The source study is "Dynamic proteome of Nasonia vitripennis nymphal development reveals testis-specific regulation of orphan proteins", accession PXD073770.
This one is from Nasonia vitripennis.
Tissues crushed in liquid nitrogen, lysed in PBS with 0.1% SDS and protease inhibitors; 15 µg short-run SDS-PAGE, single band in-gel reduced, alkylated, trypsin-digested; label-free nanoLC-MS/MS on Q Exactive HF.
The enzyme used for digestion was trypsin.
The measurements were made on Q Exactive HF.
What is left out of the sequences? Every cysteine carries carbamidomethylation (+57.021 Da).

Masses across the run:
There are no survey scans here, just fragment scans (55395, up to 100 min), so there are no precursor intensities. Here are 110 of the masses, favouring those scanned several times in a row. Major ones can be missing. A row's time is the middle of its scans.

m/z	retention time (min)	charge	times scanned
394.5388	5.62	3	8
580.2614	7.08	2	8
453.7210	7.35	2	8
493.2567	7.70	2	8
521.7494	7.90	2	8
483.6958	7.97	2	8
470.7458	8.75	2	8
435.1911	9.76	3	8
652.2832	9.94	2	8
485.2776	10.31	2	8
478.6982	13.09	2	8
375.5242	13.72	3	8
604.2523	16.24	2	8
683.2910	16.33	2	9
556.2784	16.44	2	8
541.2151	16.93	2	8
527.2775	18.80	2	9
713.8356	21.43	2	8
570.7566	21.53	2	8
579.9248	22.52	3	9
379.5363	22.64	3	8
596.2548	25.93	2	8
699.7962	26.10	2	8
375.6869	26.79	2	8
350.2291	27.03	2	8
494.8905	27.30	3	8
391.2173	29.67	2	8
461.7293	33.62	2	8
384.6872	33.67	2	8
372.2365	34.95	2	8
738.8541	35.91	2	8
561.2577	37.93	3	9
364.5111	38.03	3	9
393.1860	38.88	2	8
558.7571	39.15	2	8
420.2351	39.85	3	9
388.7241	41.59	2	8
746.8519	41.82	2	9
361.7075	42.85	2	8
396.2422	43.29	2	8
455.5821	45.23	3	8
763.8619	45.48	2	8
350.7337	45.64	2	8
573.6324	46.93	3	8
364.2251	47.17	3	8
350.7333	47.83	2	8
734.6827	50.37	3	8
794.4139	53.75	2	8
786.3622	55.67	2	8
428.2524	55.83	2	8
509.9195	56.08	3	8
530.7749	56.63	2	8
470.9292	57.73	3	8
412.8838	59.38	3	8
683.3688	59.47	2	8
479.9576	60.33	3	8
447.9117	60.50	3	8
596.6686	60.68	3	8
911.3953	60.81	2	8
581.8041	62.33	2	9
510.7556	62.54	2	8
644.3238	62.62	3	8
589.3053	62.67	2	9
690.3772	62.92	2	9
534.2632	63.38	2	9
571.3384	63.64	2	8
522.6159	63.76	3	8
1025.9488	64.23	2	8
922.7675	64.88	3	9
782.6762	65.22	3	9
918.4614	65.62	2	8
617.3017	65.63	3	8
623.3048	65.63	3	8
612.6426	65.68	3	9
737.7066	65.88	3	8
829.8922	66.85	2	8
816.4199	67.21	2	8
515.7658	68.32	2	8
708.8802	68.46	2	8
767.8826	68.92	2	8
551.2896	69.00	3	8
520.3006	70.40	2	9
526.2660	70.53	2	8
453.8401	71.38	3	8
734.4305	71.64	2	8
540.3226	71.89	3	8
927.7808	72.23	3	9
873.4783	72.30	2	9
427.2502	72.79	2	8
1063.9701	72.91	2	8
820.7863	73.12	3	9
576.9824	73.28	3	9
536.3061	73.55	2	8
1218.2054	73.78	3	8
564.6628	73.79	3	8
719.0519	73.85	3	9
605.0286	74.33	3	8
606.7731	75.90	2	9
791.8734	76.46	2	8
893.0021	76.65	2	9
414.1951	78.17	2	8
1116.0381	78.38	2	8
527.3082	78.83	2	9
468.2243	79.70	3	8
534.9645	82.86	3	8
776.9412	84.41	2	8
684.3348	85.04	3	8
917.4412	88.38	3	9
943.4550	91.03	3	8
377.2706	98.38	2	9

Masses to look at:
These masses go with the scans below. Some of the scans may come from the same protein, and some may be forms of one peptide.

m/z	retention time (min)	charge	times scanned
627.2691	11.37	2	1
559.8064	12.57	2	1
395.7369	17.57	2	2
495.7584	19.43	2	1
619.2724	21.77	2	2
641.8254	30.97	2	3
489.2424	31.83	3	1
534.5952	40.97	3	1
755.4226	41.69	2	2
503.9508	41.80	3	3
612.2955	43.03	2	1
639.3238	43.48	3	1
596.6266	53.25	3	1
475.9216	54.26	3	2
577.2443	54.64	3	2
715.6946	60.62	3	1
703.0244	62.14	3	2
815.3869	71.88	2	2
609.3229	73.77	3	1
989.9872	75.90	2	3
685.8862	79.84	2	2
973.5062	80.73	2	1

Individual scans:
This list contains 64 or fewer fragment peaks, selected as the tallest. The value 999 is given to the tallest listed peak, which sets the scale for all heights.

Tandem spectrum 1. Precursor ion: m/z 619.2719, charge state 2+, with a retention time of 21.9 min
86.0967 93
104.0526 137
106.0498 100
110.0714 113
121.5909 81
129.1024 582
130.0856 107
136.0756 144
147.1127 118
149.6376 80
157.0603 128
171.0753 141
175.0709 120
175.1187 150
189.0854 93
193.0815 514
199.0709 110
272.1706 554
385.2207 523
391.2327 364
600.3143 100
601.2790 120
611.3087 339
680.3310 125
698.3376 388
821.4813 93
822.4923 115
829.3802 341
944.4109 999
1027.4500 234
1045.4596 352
Rank 1: RVEPESMDTSS, 0.99
Protein: Proteasome subunit beta (100121398, A0A7M7G7V8)
Fragment annotation: [(104.0526, "imm M"), (106.0498, "y(1)"), (171.0753, "internal TS-H2O"), (175.0709, "y(2)-H2O"), (189.0854, "internal TS"), (193.0815, "y(2)"), (385.2207, "b(3)"), (611.3087, "b(5)"), (680.3310, "b(6)-H2O"), (698.3376, "b(6)"), (829.3802, "b(7)"), (944.4109, "b(8)"), (1027.4500, "b(9)-H2O"), (1045.4596, "b(9)")]

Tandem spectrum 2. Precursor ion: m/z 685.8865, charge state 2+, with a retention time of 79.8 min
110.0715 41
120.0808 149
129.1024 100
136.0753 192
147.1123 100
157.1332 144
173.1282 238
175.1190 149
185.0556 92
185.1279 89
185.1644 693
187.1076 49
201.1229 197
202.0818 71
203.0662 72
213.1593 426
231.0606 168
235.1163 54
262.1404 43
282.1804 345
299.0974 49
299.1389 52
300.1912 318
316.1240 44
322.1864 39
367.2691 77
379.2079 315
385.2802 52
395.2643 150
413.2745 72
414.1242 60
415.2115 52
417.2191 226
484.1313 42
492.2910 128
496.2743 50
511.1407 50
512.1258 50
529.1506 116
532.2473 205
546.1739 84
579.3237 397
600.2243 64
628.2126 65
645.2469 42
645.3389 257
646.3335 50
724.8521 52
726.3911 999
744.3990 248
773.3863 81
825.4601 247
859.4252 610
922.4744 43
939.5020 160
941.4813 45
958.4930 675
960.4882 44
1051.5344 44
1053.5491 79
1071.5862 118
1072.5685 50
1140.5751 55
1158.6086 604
Rank 1: LVSIVDVIDQNR, 0.99
Protein: Large ribosomal subunit protein eL14 (A0A7M7QFP8)
Fragment annotation: [(173.1282, "internal SI-CO"), (175.1190, "y(1)"), (185.1644, "a(2)"), (187.1076, "internal VS"), (201.1229, "internal SI"), (213.1593, "b(2)"), (282.1804, "b(3)-H2O"), (300.1912, "b(3)"), (385.2802, "a(4)"), (395.2643, "b(4)-H2O"), (413.2745, "b(4)"), (417.2191, "y(3)"), (532.2473, "y(4)"), (726.3911, "y(6)-H2O"), (744.3990, "y(6)"), (859.4252, "y(7)"), (958.4930, "y(8)"), (1071.5862, "y(9)"), (1158.6086, "y(10)")]
Likely co-fragmented peptide: DDSNNVFSIGFR (2+), giving b(2) 231.0606, y(2) 322.1864, y(3) 379.2079, y(4) 492.2910, b(5) 546.1739, y(5) 579.3237, b(6) 645.2469, y(7) 825.4601, y(8) 939.5020, y(9) 1053.5491, y(10) 1140.5751

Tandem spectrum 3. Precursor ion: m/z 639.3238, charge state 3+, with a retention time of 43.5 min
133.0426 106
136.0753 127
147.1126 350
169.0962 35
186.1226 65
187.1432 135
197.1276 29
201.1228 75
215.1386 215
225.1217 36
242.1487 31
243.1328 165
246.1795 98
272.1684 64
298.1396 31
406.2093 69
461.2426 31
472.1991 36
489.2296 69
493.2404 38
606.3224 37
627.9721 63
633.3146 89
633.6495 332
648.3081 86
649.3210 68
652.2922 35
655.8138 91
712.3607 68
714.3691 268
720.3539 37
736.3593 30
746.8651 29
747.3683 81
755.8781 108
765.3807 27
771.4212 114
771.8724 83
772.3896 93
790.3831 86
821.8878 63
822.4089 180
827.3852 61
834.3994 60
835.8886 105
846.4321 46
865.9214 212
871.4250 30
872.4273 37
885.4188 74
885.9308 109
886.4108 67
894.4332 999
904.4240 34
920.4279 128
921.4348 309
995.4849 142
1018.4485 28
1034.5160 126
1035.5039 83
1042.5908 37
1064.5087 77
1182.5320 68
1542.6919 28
Rank 1: KGSTDYIRPYELSCVK, 0.99
Protein: Proteasome subunit beta (100121398, A0A7M7G7V8)
Fragment annotation: [(133.0426, "imm C(cam)"), (136.0753, "imm Y"), (147.1126, "y(1)"), (169.0962, "b(2)-NH3"), (186.1226, "b(2)"), (201.1228, "internal LS"), (215.1386, "internal EL-CO"), (225.1217, "internal EL-H2O"), (243.1328, "internal EL"), (246.1795, "y(2)"), (406.2093, "y(3)"), (461.2426, "b(8)(2+)"), (472.1991, "b(5)-NH3"), (489.2296, "b(5)"), (493.2404, "y(4)"), (606.3224, "y(5)"), (633.3146, "parent-H2O(3+)"), (633.6495, "parent-NH3(3+)"), (652.2922, "b(6)"), (655.8138, "b(11)(2+)"), (712.3607, "b(12)(2+)"), (714.3691, "y(11)(2+)"), (746.8651, "b(13)-H2O(2+)"), (747.3683, "b(7)-H2O"), (755.8781, "b(13)(2+)"), (765.3807, "b(7)"), (771.8724, "y(12)(2+)"), (822.4089, "y(13)(2+)"), (827.3852, "b(14)-NH3(2+)"), (835.8886, "b(14)(2+)"), (865.9214, "y(14)(2+)"), (885.4188, "b(15)(2+)"), (885.9308, "y(15)-NH3(2+)"), (894.4332, "y(15)(2+)"), (995.4849, "y(8)")]

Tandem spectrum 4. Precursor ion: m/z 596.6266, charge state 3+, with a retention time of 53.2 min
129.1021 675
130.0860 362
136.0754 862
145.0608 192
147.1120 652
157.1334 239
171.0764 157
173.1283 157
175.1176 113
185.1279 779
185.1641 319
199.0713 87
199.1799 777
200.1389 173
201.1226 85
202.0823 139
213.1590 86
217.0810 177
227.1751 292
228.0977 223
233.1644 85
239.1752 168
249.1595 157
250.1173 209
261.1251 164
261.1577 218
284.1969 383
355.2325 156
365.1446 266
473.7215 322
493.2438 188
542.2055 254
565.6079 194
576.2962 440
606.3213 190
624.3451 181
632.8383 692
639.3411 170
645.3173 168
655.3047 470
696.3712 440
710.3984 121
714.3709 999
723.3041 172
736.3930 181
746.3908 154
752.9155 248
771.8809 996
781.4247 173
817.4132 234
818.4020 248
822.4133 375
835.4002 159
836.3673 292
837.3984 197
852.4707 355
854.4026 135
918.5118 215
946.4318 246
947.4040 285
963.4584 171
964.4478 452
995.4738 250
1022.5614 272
Relative to scan 3, this peptide measures about 128.09 Da lighter. Recurring here: scan 3's y(1), y(4), y(5), y(8), y(11)(2+), y(12)(2+) and y(13)(2+).
Rank 1: GSTDYIRPYELSCVK, 0.99
Protein: Proteasome subunit beta (100121398, A0A7M7G7V8)
Fragment annotation: [(129.1021, "y(1)-H2O"), (130.0860, "y(1)-NH3"), (136.0754, "imm Y"), (145.0608, "b(2)"), (147.1120, "y(1)"), (228.0977, "b(3)-H2O"), (493.2438, "y(4)"), (576.2962, "y(9)(2+)"), (606.3213, "y(5)"), (632.8383, "y(10)(2+)"), (714.3709, "y(11)(2+)"), (771.8809, "y(12)(2+)"), (822.4133, "y(13)(2+)"), (995.4738, "y(8)")]

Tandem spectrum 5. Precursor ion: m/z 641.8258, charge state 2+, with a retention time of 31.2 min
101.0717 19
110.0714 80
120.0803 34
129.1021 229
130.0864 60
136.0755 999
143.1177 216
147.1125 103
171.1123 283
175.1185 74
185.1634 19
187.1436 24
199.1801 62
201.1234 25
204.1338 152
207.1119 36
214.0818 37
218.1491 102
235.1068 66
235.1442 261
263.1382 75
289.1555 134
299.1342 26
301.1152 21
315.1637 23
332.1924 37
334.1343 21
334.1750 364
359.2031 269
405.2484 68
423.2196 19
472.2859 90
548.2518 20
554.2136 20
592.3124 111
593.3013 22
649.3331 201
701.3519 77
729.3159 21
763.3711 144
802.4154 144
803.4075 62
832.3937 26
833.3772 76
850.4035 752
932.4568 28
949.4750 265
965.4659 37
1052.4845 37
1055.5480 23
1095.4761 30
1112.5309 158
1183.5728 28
Rank 1: VAYVSNGPYQGK, 0.99
Protein: Large ribosomal subunit protein eL14 (A0A7M7QFP8)
Fragment annotation: [(101.0717, "imm Q"), (129.1021, "y(1)-H2O"), (130.0864, "y(1)-NH3"), (136.0755, "imm Y"), (143.1177, "a(2)"), (147.1125, "y(1)"), (171.1123, "b(2)"), (204.1338, "y(2)"), (207.1119, "internal AY-CO"), (235.1068, "internal AY"), (235.1442, "internal YV-CO"), (263.1382, "internal YV"), (315.1637, "y(3)-NH3"), (332.1924, "y(3)"), (334.1750, "b(3)"), (592.3124, "y(5)"), (649.3331, "y(6)"), (763.3711, "y(7)"), (832.3937, "y(8)-H2O"), (833.3772, "y(8)-NH3"), (850.4035, "y(8)"), (949.4750, "y(9)"), (1112.5309, "y(10)"), (1183.5728, "y(11)")]

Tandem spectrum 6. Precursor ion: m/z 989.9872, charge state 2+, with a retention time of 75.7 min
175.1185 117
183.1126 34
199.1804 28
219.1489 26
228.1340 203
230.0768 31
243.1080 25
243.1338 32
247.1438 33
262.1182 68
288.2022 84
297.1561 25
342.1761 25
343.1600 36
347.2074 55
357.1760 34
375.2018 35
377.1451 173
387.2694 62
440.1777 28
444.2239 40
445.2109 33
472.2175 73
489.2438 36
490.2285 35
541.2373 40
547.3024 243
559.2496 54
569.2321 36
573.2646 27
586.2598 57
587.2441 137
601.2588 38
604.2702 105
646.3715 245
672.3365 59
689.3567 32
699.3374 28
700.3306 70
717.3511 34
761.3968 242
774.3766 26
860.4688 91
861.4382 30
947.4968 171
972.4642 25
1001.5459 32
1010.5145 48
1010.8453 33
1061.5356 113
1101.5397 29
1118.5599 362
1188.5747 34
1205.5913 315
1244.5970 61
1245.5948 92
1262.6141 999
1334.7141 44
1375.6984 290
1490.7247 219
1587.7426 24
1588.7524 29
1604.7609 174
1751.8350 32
Rank 1: AGVFNDLGSGNSVDVCVIR, 0.99
Protein: Proteasome subunit beta (100121398, A0A7M7G7V8)
Fragment annotation: [(175.1185, "y(1)"), (219.1489, "internal VF-CO"), (228.1340, "b(3)"), (230.0768, "internal ND"), (247.1438, "internal VF"), (262.1182, "internal FN"), (288.2022, "y(2)"), (343.1600, "internal NDL"), (347.2074, "a(4)"), (375.2018, "b(4)"), (377.1451, "internal FND"), (387.2694, "y(3)"), (472.2175, "b(5)-NH3"), (489.2438, "b(5)"), (490.2285, "internal FNDL"), (547.3024, "y(4)"), (586.2598, "b(6)-H2O"), (587.2441, "b(6)-NH3"), (604.2702, "b(6)"), (646.3715, "y(5)"), (689.3567, "a(7)"), (700.3306, "b(7)-NH3"), (717.3511, "b(7)"), (761.3968, "y(6)"), (774.3766, "b(8)"), (860.4688, "y(7)"), (947.4968, "y(8)"), (1061.5356, "y(9)"), (1101.5397, "y(10)-NH3"), (1118.5599, "y(10)"), (1188.5747, "y(11)-NH3"), (1205.5913, "y(11)"), (1244.5970, "y(12)-H2O"), (1245.5948, "y(12)-NH3"), (1262.6141, "y(12)"), (1375.6984, "y(13)"), (1490.7247, "y(14)"), (1587.7426, "y(15)-NH3"), (1588.7524, "y(15)-NH3 M+1"), (1604.7609, "y(15)"), (1751.8350, "y(16)")]

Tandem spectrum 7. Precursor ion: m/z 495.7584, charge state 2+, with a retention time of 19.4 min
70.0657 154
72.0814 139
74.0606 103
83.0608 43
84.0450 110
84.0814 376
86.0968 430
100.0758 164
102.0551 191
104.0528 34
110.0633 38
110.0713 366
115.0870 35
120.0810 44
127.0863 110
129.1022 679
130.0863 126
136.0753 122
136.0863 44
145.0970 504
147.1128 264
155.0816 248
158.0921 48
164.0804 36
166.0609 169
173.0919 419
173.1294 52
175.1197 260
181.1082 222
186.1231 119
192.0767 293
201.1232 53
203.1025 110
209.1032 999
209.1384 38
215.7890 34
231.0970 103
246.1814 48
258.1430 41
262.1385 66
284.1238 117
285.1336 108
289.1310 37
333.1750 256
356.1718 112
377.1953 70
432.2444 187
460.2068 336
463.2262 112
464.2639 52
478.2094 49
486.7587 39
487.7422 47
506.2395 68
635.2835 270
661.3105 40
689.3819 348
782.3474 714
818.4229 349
Rank 1: ATEGSIVADK, 0.99
Protein: Proteasome subunit beta (100121398, A0A7M7G7V8)
Fragment annotation: [(72.0814, "imm V"), (74.0606, "imm T"), (84.0450, "imm E-H2O"), (84.0814, "imm K-NH3"), (86.0968, "imm L/I"), (102.0551, "imm E"), (129.1022, "y(1)-H2O"), (130.0863, "y(1)-NH3"), (145.0970, "a(2)"), (147.1128, "y(1)"), (155.0816, "b(2)-H2O"), (173.0919, "b(2)"), (258.1430, "internal GSI"), (262.1385, "y(2)"), (284.1238, "b(3)-H2O"), (333.1750, "y(3)"), (432.2444, "y(4)"), (689.3819, "y(7)"), (818.4229, "y(8)")]
Likely co-fragmented peptide: AHFEEAMR (2+), giving y(1) 175.1197, b(2) 209.1032, b(3) 356.1718, y(3) 377.1953, y(4) 506.2395, y(5) 635.2835, y(6) 782.3474

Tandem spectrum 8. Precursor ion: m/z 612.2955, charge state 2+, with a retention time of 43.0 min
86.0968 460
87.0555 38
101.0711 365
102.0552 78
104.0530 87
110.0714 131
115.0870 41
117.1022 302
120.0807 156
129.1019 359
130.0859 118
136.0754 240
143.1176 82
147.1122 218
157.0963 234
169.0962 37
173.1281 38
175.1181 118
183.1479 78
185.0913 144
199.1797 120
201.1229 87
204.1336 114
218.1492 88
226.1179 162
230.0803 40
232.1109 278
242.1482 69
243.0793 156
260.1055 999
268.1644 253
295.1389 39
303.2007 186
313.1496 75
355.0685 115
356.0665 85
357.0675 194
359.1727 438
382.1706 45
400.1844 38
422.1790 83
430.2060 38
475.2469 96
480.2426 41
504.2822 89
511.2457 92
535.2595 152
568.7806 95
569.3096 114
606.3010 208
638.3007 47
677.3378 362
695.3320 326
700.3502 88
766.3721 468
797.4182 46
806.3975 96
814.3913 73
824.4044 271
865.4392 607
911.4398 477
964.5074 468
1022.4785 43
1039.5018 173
Rank 1: SPQSFAALCSR, 0.99
Protein: Mitochondrial hydrogen-transporting ATP synthase coupling factor F (LOC100114299, B5U218)
Fragment annotation: [(86.0968, "imm L/I"), (101.0711, "imm Q"), (120.0807, "imm F"), (157.0963, "a(2)"), (175.1181, "y(1)"), (185.0913, "b(2)"), (295.1389, "b(3)-H2O"), (313.1496, "b(3)"), (382.1706, "b(4)-H2O"), (400.1844, "b(4)"), (422.1790, "y(3)"), (511.2457, "y(9)-H2O(2+)"), (535.2595, "y(4)"), (568.7806, "y(10)(2+)"), (606.3010, "y(5)"), (677.3378, "y(6)"), (806.3975, "y(7)-H2O"), (824.4044, "y(7)"), (911.4398, "y(8)"), (1022.4785, "y(9)-NH3"), (1039.5018, "y(9)")]
Likely co-fragmented peptide: VCVVAGYGDVGK (2+), giving y(1) 147.1122, y(2) 204.1336, b(2) 260.1055, y(3) 303.2007, b(3) 359.1727, y(5) 475.2469, y(7) 695.3320, y(8) 766.3721, y(9) 865.4392, y(10) 964.5074

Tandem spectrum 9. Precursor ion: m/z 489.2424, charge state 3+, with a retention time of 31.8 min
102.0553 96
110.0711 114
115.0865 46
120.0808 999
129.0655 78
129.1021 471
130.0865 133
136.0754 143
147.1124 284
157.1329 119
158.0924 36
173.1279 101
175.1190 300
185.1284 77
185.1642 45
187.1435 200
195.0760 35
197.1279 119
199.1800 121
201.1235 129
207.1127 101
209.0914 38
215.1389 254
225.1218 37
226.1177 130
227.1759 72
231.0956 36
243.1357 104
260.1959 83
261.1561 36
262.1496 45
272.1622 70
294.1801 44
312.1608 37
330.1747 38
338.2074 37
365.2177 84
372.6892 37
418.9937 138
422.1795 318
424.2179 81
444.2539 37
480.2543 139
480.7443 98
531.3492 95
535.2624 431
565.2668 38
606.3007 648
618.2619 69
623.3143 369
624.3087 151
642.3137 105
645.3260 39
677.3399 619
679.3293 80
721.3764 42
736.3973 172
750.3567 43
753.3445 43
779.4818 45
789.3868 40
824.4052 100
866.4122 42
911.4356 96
Relative to scan 8, the neutral mass is about 242.13 Da heavier. Shared peaks include that scan's y(1), y(3), y(4), y(5), y(6), y(7) and y(8). Moved by the same mass: scan 8's b(4) to 642.3137 (b(6) here).
Rank 1: NKSPQSFAALCSR, 0.90
Protein: Mitochondrial hydrogen-transporting ATP synthase coupling factor F (LOC100114299, B5U218)
Fragment annotation: [(120.0808, "imm F"), (157.1329, "internal AL-CO"), (158.0924, "y(1)-NH3"), (175.1190, "y(1)"), (185.1284, "internal AL"), (226.1177, "b(2)-NH3"), (262.1496, "y(2)"), (330.1747, "b(3)"), (422.1795, "y(3)"), (535.2624, "y(4)"), (606.3007, "y(5)"), (624.3087, "b(6)-H2O"), (642.3137, "b(6)"), (677.3399, "y(6)"), (789.3868, "b(7)"), (824.4052, "y(7)"), (911.4356, "y(8)")]

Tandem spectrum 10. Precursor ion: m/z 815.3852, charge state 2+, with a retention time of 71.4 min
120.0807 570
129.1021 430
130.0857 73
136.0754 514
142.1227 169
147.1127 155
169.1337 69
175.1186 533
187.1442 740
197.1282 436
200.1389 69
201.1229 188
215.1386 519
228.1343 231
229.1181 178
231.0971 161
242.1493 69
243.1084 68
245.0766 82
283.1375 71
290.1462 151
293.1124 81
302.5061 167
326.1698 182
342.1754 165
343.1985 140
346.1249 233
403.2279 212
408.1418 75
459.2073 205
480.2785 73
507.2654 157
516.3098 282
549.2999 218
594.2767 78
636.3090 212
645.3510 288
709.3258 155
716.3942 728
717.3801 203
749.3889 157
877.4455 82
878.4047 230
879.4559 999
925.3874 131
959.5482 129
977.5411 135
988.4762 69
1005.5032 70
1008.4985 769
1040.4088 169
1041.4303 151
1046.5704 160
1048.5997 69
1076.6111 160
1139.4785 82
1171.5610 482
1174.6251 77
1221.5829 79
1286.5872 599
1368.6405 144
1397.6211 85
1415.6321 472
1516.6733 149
Rank 1: LTEDYEYAEILDR, 0.99
Protein: PH domain-containing protein (A0A7M7H6B3)
Fragment annotation: [(136.0754, "imm Y"), (175.1186, "y(1)"), (187.1442, "a(2)"), (197.1282, "b(2)-H2O"), (201.1229, "internal LD-CO"), (215.1386, "b(2)"), (229.1181, "internal LD"), (231.0971, "internal TE"), (245.0766, "internal ED"), (290.1462, "y(2)"), (293.1124, "internal YE"), (326.1698, "b(3)-H2O"), (346.1249, "internal TED"), (403.2279, "y(3)"), (408.1418, "internal EDY"), (459.2073, "b(4)"), (516.3098, "y(4)"), (645.3510, "y(5)"), (716.3942, "y(6)"), (879.4559, "y(7)"), (1008.4985, "y(8)"), (1171.5610, "y(9)"), (1286.5872, "y(10)"), (1397.6211, "y(11)-H2O"), (1415.6321, "y(11)"), (1516.6733, "y(12)")]
Likely co-fragmented peptide: NGAVRPLPATVFSEQQIEQGFR (3+), giving b(3) 243.1084, b(4) 342.1754, y(4) 507.2654, y(5) 636.3090, y(6) 749.3889, y(7) 877.4455, y(8) 1005.5032, y(10) 1221.5829

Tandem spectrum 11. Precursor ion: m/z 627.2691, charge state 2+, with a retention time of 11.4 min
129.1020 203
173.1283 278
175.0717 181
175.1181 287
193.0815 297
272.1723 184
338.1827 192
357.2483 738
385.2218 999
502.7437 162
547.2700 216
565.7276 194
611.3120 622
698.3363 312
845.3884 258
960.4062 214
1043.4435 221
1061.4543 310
Relative to scan 1, the neutral mass is about 15.99 Da heavier. The peaks in common include scan 1's b(3), b(5), b(6) and y(2). Moved by the same mass: that scan's b(7) to 845.3884, b(8) to 960.4062, b(9) to 1061.4543.
Rank 1: RVEPESM[Oxidation]DTSS, 0.99
Protein: Proteasome subunit beta (100121398, A0A7M7G7V8)
Fragment annotation: [(175.0717, "y(2)-H2O"), (193.0815, "y(2)"), (385.2218, "b(3)"), (611.3120, "b(5)"), (698.3363, "b(6)"), (845.3884, "b(7)"), (960.4062, "b(8)"), (1043.4435, "b(9)-H2O"), (1061.4543, "b(9)")]

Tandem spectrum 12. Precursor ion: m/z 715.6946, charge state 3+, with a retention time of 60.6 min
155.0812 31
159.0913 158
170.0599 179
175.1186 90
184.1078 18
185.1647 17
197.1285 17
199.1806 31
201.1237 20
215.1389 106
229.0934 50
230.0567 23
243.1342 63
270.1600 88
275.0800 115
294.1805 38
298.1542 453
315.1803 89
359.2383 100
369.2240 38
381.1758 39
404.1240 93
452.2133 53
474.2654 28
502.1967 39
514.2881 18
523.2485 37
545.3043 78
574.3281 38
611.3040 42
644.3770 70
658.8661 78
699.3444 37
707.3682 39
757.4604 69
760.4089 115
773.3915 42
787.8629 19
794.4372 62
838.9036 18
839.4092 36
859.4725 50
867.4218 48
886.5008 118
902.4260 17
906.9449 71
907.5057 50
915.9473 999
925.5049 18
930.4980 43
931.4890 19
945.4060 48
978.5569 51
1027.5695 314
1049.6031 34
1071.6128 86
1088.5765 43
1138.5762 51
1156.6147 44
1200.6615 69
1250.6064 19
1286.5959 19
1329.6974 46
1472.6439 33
Rank 1: WKPGMSEEEGKELVADAIR, 0.99
Protein: Proteasome subunit beta (100121398, A0A7M7G7V8)
Fragment annotation: [(155.0812, "internal PG"), (159.0913, "imm W"), (175.1186, "y(1)"), (215.1389, "internal EL-CO"), (243.1342, "internal EL"), (298.1542, "b(2)-NH3"), (315.1803, "b(2)"), (359.2383, "y(3)"), (474.2654, "y(4)"), (502.1967, "internal PGMSE"), (545.3043, "y(5)"), (644.3770, "y(6)"), (757.4604, "y(7)"), (773.3915, "y(14)(2+)"), (838.9036, "y(15)(2+)"), (839.4092, "y(15)(2+) M+1"), (867.4218, "y(16)(2+)"), (886.5008, "y(8)"), (906.9449, "y(17)-H2O(2+)"), (915.9473, "y(17)(2+)"), (945.4060, "b(8)"), (1071.6128, "y(10)"), (1200.6615, "y(11)"), (1329.6974, "y(12)")]
Likely co-fragmented peptide: CNEPAVWSQLAR (2+), giving b(2) 275.0800, b(3) 404.1240, y(5) 574.3281, y(6) 760.4089, y(7) 859.4725, y(9) 1027.5695, y(10) 1156.6147

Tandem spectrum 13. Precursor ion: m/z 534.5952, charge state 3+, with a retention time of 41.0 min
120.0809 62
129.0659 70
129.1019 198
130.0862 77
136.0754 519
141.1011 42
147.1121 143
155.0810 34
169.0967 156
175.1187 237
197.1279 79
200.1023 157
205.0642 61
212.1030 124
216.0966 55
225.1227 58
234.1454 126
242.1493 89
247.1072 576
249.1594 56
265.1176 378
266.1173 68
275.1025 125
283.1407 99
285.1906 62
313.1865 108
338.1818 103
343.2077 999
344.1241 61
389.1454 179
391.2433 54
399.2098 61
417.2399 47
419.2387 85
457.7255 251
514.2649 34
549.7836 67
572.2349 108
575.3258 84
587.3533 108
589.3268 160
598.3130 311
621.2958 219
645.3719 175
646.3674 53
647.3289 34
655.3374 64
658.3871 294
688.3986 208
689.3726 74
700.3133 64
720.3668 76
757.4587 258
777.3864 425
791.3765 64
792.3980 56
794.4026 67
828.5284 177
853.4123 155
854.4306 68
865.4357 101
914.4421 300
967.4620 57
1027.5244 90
Rank 1: EYNPAIHGVYDPAR, 0.99
Protein: Mitochondrial hydrogen-transporting ATP synthase coupling factor F (LOC100114299, B5U218)
Fragment annotation: [(136.0754, "imm Y"), (141.1011, "internal PA-CO"), (169.0967, "internal PA"), (175.1187, "y(1)"), (212.1030, "internal NP"), (265.1176, "a(2)"), (275.1025, "b(2)-H2O"), (283.1407, "internal NPA"), (343.2077, "y(3)"), (389.1454, "b(3)-H2O"), (399.2098, "y(11)(3+)"), (419.2387, "internal PAIH"), (457.7255, "y(8)(2+)"), (514.2649, "y(9)(2+)"), (549.7836, "y(10)(2+)"), (575.3258, "internal PAIHGV"), (598.3130, "y(11)(2+)"), (621.2958, "y(5)"), (655.3374, "y(12)(2+)"), (720.3668, "y(6)"), (777.3864, "y(7)"), (914.4421, "y(8)"), (1027.5244, "y(9)")]
Likely co-fragmented peptide: GAALVAAVAAQK (2+), giving b(2) 129.0659, y(1) 147.1121, b(3) 200.1023, b(4) 313.1865, y(6) 587.3533, y(7) 658.3871, y(8) 757.4587

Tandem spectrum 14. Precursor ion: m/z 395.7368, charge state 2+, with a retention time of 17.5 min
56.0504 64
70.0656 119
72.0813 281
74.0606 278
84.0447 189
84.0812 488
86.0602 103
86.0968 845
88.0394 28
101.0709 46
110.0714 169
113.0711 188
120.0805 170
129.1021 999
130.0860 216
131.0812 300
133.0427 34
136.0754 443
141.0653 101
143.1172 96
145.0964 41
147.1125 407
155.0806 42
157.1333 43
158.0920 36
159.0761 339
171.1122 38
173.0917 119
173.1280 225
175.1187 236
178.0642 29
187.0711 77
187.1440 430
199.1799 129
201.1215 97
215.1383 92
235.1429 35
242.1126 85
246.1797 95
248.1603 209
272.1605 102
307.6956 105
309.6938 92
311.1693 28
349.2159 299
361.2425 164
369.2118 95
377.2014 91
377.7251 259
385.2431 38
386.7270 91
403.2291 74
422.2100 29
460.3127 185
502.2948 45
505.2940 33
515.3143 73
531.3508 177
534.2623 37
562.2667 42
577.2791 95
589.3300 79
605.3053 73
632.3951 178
Rank 1: GTTAVLTK, 0.99
Protein: Proteasome subunit beta (100121398, A0A7M7G7V8)
Fragment annotation: [(72.0813, "imm V"), (74.0606, "imm T"), (84.0812, "imm K-NH3"), (86.0968, "imm L/I"), (129.1021, "y(1)-H2O"), (130.0860, "y(1)-NH3"), (131.0812, "a(2)"), (141.0653, "b(2)-H2O"), (147.1125, "y(1)"), (159.0761, "b(2)"), (242.1126, "b(3)-H2O"), (248.1603, "y(2)"), (272.1605, "internal TAV"), (307.6956, "y(6)-H2O(2+)"), (361.2425, "y(3)"), (385.2431, "internal TAVL"), (386.7270, "parent-H2O(2+)"), (460.3127, "y(4)"), (531.3508, "y(5)"), (632.3951, "y(6)")]

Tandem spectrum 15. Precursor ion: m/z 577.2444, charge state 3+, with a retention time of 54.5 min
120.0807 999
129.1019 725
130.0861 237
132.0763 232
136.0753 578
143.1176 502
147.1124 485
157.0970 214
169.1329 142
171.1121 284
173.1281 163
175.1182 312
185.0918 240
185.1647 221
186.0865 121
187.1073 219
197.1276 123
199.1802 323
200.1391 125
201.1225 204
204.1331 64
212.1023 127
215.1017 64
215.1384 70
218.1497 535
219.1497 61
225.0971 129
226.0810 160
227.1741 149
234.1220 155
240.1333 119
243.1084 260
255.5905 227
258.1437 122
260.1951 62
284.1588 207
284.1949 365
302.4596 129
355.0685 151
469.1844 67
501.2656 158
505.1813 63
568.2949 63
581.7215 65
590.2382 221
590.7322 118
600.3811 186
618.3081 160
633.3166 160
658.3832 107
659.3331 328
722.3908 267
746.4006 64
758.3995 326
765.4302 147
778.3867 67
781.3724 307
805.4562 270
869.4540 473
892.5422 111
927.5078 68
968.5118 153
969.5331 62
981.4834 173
Rank 1: unassigned

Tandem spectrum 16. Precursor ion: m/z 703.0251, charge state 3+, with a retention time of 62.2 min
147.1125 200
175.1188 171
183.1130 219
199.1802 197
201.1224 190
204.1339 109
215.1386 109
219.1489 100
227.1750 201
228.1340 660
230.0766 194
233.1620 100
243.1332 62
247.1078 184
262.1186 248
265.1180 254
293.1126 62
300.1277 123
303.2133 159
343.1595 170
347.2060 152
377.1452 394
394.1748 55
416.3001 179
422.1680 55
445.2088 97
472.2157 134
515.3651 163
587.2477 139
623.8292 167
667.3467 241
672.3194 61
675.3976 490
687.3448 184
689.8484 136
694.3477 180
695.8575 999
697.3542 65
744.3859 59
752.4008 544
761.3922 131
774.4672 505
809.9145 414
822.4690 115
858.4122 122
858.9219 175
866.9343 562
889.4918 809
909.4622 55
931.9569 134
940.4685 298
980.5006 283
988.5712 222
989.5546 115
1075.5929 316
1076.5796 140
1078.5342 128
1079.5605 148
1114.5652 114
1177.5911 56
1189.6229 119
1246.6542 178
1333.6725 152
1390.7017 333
Compared with scan 6, this peptide measures about 128.09 Da heavier. Shared peaks include scan 6's b(3). Shifted by that mass: that scan's y(1) to 303.2133 (y(2) here), y(2) to 416.3001 (y(3) here), y(3) to 515.3651 (y(4) here), y(4) to 675.3976 (y(5) here), y(5) to 774.4672 (y(6) here).
Rank 1: AGVFNDLGSGNSVDVCVIRK, 0.99
Protein: Proteasome subunit beta (100121398, A0A7M7G7V8)
Fragment annotation: [(147.1125, "y(1)"), (228.1340, "b(3)"), (230.0766, "internal ND"), (262.1186, "internal FN"), (303.2133, "y(2)"), (343.1595, "internal NDL"), (377.1452, "internal FND"), (416.3001, "y(3)"), (472.2157, "b(5)-NH3"), (515.3651, "y(4)"), (587.2477, "b(6)-NH3"), (623.8292, "y(11)(2+)"), (667.3467, "y(12)(2+)"), (675.3976, "y(5)"), (687.3448, "y(13)-NH3(2+)"), (695.8575, "y(13)(2+)"), (697.3542, "parent-NH3(3+)"), (752.4008, "y(14)(2+)"), (774.4672, "y(6)"), (809.9145, "y(15)(2+)"), (858.4122, "y(16)-NH3(2+)"), (866.9343, "y(16)(2+)"), (889.4918, "y(7)"), (931.9569, "y(17)-NH3(2+)"), (940.4685, "y(17)(2+)"), (1075.5929, "y(9)"), (1189.6229, "y(10)"), (1246.6542, "y(11)"), (1333.6725, "y(12)"), (1390.7017, "y(13)")]

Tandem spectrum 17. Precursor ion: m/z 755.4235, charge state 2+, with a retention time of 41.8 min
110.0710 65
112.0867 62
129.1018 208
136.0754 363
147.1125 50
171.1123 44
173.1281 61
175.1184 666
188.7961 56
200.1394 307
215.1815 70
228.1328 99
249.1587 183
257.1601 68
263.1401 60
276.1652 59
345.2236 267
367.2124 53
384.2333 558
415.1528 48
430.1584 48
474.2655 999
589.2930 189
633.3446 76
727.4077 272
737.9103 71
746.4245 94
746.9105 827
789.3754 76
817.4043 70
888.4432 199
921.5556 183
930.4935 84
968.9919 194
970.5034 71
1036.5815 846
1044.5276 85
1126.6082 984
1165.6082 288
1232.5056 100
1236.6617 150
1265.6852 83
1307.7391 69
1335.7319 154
Rank 1: NIRPVIVEDEAVR, 0.99
Protein: Proteasome subunit beta (100121398, A0A7M7G7V8)
Fragment annotation: [(112.0867, "imm R-NH3"), (171.1123, "internal AV"), (175.1184, "y(1)"), (200.1394, "a(2)"), (228.1328, "b(2)"), (257.1601, "y(2)-NH3"), (345.2236, "y(3)"), (367.2124, "b(3)-NH3"), (384.2333, "b(3)"), (474.2655, "y(4)"), (589.2930, "y(5)"), (633.3446, "y(11)-NH3(2+)"), (746.4245, "parent-H2O(2+)"), (746.9105, "parent-NH3(2+)"), (817.4043, "y(7)"), (921.5556, "b(8)"), (930.4935, "y(8)"), (1036.5815, "b(9)"), (1126.6082, "y(10)"), (1165.6082, "b(10)"), (1236.6617, "b(11)"), (1265.6852, "y(11)-NH3"), (1335.7319, "b(12)")]

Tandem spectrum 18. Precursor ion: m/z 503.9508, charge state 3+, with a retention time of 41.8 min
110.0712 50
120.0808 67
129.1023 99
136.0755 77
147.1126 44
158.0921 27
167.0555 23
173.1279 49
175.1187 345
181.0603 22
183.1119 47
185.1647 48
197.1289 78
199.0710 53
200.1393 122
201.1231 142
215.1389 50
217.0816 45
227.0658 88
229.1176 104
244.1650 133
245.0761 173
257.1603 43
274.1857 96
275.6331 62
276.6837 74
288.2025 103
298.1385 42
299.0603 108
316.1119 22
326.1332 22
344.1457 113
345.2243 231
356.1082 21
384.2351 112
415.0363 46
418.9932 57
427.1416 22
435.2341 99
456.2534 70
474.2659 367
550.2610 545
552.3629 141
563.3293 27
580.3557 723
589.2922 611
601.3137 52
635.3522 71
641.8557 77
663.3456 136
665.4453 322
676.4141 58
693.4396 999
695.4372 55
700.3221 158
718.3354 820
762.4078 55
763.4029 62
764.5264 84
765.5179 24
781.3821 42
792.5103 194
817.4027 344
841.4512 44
The same neutral mass as scan 17, in a different charge state and at about the same time. Recurring here: scan 17's b(3), y(1), y(3), y(4), y(5) and y(7).
Rank 1: NIRPVIVEDEAVR, 0.99
Protein: Proteasome subunit beta (100121398, A0A7M7G7V8)
Fragment annotation: [(158.0921, "y(1)-NH3"), (175.1187, "y(1)"), (197.1289, "internal PV"), (200.1393, "a(2)"), (201.1231, "internal VE-CO"), (217.0816, "internal ED-CO"), (227.0658, "internal ED-H2O"), (229.1176, "internal VE"), (245.0761, "internal ED"), (257.1603, "y(2)-NH3"), (274.1857, "y(2)"), (316.1119, "internal DEA"), (326.1332, "internal VED-H2O"), (344.1457, "internal VED"), (345.2243, "y(3)"), (384.2351, "b(3)"), (456.2534, "y(4)-H2O"), (474.2659, "y(4)"), (552.3629, "a(5)"), (563.3293, "b(5)-NH3"), (580.3557, "b(5)"), (589.2922, "y(5)"), (641.8557, "y(11)(2+)"), (665.4453, "a(6)"), (676.4141, "b(6)-NH3"), (693.4396, "b(6)"), (700.3221, "y(6)-H2O"), (718.3354, "y(6)"), (792.5103, "b(7)"), (817.4027, "y(7)")]

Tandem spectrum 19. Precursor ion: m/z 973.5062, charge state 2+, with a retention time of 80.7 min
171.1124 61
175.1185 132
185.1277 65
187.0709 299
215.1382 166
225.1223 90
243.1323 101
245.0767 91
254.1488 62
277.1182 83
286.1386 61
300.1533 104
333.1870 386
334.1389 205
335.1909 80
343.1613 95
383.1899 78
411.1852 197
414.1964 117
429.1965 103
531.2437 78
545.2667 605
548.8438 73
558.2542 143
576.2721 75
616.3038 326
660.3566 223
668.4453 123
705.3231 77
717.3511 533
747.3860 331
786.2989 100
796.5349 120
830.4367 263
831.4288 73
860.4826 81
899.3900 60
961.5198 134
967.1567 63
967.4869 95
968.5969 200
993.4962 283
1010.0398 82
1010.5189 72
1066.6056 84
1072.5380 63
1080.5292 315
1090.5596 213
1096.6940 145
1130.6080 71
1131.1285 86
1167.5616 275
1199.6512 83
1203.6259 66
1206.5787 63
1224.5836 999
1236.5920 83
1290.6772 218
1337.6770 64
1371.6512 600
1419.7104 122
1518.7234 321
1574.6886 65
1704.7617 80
Rank 1: ALNDLESLETISPDLSTK, 0.99
Protein: PH domain-containing protein (A0A7M7H6B3)
Fragment annotation: [(185.1277, "b(2)"), (335.1909, "y(3)"), (414.1964, "b(4)"), (660.3566, "y(6)"), (747.3860, "y(7)"), (961.5198, "y(9)"), (1072.5380, "y(10)-H2O"), (1090.5596, "y(10)"), (1290.6772, "y(12)"), (1419.7104, "y(13)")]
Likely co-fragmented peptide: ELGEFFGSSYITAPDGTR (2+), giving y(1) 175.1185, b(2) 243.1323, b(3) 300.1533, y(3) 333.1870, b(4) 429.1965, y(5) 545.2667, y(6) 616.3038, y(7) 717.3511, y(8) 830.4367, y(9) 993.4962, y(10) 1080.5292, y(11) 1167.5616, y(12) 1224.5836, y(13) 1371.6512, y(14) 1518.7234

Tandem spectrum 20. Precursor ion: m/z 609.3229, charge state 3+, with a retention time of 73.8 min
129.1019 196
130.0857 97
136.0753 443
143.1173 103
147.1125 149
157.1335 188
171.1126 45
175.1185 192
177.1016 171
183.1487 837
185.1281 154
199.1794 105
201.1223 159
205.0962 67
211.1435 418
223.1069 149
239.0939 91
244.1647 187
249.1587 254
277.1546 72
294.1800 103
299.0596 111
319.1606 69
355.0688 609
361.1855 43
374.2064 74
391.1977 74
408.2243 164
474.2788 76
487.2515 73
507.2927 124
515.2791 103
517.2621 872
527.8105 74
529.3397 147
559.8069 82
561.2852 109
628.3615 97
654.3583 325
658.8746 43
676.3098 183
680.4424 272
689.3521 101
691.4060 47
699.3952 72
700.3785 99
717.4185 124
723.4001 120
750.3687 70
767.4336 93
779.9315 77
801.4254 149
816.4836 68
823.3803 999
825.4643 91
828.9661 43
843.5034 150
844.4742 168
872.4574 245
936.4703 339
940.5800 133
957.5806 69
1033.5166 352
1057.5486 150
Rank 1: unassigned

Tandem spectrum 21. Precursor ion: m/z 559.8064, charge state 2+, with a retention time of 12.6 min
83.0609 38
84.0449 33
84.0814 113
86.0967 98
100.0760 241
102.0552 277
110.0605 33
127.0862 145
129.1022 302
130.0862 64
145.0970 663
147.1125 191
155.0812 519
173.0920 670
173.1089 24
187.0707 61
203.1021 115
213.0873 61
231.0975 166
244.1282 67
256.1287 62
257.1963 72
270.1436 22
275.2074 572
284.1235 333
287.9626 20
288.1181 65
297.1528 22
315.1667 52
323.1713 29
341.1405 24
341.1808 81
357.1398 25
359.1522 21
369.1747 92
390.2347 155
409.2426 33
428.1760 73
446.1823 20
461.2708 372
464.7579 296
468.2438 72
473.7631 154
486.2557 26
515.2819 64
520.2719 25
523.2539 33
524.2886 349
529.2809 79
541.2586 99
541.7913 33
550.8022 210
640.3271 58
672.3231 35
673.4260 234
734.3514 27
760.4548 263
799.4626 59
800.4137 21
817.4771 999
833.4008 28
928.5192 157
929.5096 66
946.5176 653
Compared with scan 7, this peptide measures about 128.10 Da heavier. Recurring here: that scan's b(2) and y(1). Moved by the same mass: that scan's y(2) to 390.2347 (y(3) here), y(3) to 461.2708 (y(4) here), y(7) to 817.4771 (y(8) here), y(8) to 946.5176 (y(9) here).
Rank 1: ATEGSIVADKK, 0.99
Protein: Proteasome subunit beta (100121398, A0A7M7G7V8)
Fragment annotation: [(84.0449, "imm E-H2O"), (84.0814, "imm K-NH3"), (86.0967, "imm L/I"), (102.0552, "imm E"), (129.1022, "y(1)-H2O"), (130.0862, "y(1)-NH3"), (145.0970, "a(2)"), (147.1125, "y(1)"), (155.0812, "b(2)-H2O"), (173.0920, "b(2)"), (187.0707, "internal EG"), (203.1021, "internal TE-CO"), (213.0873, "internal TE-H2O"), (231.0975, "internal TE"), (244.1282, "internal DK"), (257.1963, "y(2)-H2O"), (275.2074, "y(2)"), (284.1235, "b(3)-H2O"), (288.1181, "internal TEG"), (315.1667, "internal ADK"), (359.1522, "b(4)"), (390.2347, "y(3)"), (409.2426, "y(8)(2+)"), (428.1760, "b(5)-H2O"), (461.2708, "y(4)"), (464.7579, "y(9)-H2O(2+)"), (473.7631, "y(9)(2+)"), (515.2819, "y(10)-H2O(2+)"), (524.2886, "y(10)(2+)"), (541.2586, "b(6)-H2O"), (550.8022, "parent-H2O(2+)"), (640.3271, "b(7)-H2O"), (673.4260, "y(6)"), (760.4548, "y(7)"), (799.4626, "y(8)-H2O"), (817.4771, "y(8)"), (946.5176, "y(9)")]

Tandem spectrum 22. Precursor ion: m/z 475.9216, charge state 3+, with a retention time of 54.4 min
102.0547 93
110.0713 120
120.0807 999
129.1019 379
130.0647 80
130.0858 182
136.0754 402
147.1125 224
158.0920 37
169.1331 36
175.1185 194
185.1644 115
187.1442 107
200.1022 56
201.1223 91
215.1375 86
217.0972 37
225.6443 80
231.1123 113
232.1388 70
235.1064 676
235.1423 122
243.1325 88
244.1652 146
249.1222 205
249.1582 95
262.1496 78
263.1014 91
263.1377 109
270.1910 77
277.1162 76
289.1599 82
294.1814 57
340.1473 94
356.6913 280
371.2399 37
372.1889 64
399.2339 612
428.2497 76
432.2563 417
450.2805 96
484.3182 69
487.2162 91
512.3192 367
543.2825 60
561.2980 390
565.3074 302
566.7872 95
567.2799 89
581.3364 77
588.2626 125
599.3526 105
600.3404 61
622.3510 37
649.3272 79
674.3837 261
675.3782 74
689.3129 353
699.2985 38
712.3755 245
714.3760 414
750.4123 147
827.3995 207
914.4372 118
Rank 1: RLELSDFDRFK, 0.99
Protein: Large ribosomal subunit protein eL14 (A0A7M7QFP8)
Fragment annotation: [(102.0547, "imm E"), (120.0807, "imm F"), (129.1019, "y(1)-H2O"), (130.0858, "y(1)-NH3"), (147.1125, "y(1)"), (201.1223, "internal LS"), (215.1375, "internal LE-CO"), (225.6443, "y(3)(2+)"), (235.1064, "internal DF-CO"), (243.1325, "internal LE"), (263.1014, "internal DF"), (270.1910, "b(2)"), (294.1814, "y(2)"), (356.6913, "y(5)(2+)"), (371.2399, "a(3)"), (399.2339, "b(3)"), (450.2805, "y(3)"), (512.3192, "b(4)"), (565.3074, "y(4)"), (566.7872, "b(9)(2+)"), (581.3364, "b(5)-H2O"), (599.3526, "b(5)"), (712.3755, "y(5)"), (714.3760, "b(6)"), (827.3995, "y(6)"), (914.4372, "y(7)")]

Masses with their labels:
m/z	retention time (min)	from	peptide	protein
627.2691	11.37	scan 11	RVEPESM[Oxidation]DTSS	Proteasome subunit beta (A0A7M7G7V8)
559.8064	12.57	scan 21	ATEGSIVADKK	Proteasome subunit beta (A0A7M7G7V8)
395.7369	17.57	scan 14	GTTAVLTK	Proteasome subunit beta (A0A7M7G7V8)
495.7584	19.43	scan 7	ATEGSIVADK	Proteasome subunit beta (A0A7M7G7V8)
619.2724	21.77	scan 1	RVEPESMDTSS	Proteasome subunit beta (A0A7M7G7V8)
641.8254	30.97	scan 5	VAYVSNGPYQGK	Large ribosomal subunit protein eL14 (A0A7M7QFP8)
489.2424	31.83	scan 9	NKSPQSFAALCSR	Mitochondrial hydrogen-transporting ATP synthase coupling factor F (B5U218)
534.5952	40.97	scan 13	EYNPAIHGVYDPAR	Mitochondrial hydrogen-transporting ATP synthase coupling factor F (B5U218)
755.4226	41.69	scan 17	NIRPVIVEDEAVR	Proteasome subunit beta (A0A7M7G7V8)
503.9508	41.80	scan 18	NIRPVIVEDEAVR	Proteasome subunit beta (A0A7M7G7V8)
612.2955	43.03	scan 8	SPQSFAALCSR	Mitochondrial hydrogen-transporting ATP synthase coupling factor F (B5U218)
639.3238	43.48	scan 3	KGSTDYIRPYELSCVK	Proteasome subunit beta (A0A7M7G7V8)
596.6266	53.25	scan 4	GSTDYIRPYELSCVK	Proteasome subunit beta (A0A7M7G7V8)
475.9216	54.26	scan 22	RLELSDFDRFK	Large ribosomal subunit protein eL14 (A0A7M7QFP8)
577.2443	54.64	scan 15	unknown	-
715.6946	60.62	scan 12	WKPGMSEEEGKELVADAIR	Proteasome subunit beta (A0A7M7G7V8)
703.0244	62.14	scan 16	AGVFNDLGSGNSVDVCVIRK	Proteasome subunit beta (A0A7M7G7V8)
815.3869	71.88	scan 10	LTEDYEYAEILDR	PH domain-containing protein (A0A7M7H6B3)
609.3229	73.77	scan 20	unknown	-
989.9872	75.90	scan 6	AGVFNDLGSGNSVDVCVIR	Proteasome subunit beta (A0A7M7G7V8)
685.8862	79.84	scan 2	LVSIVDVIDQNR	Large ribosomal subunit protein eL14 (A0A7M7QFP8)
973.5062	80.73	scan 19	ALNDLESLETISPDLSTK	PH domain-containing protein (A0A7M7H6B3)

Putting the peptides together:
- Scans 1, 3, 4, 6, 7, 11, 12, 14, 16, 17, 18 and 21: 10 peptides of Proteasome subunit beta (100121398, A0A7M7G7V8). These scans cover residues 59-69, 181-234 and 246-277 of its 277 residues.
- Scans 2, 5 and 22: 3 peptides of Large ribosomal subunit protein eL14 (A0A7M7QFP8). These scans cover residues 12-35 and 101-111 of its 156 residues.
- Scans 8, 9 and 13: 3 peptides of Mitochondrial hydrogen-transporting ATP synthase coupling factor F (LOC100114299, B5U218). These scans cover residues 9-22 and 47-59 of its 107 residues.
- Scans 10 and 19: 2 peptides of PH domain-containing protein (A0A7M7H6B3). These scans cover residues 181-198 and 470-482 of its 821 residues.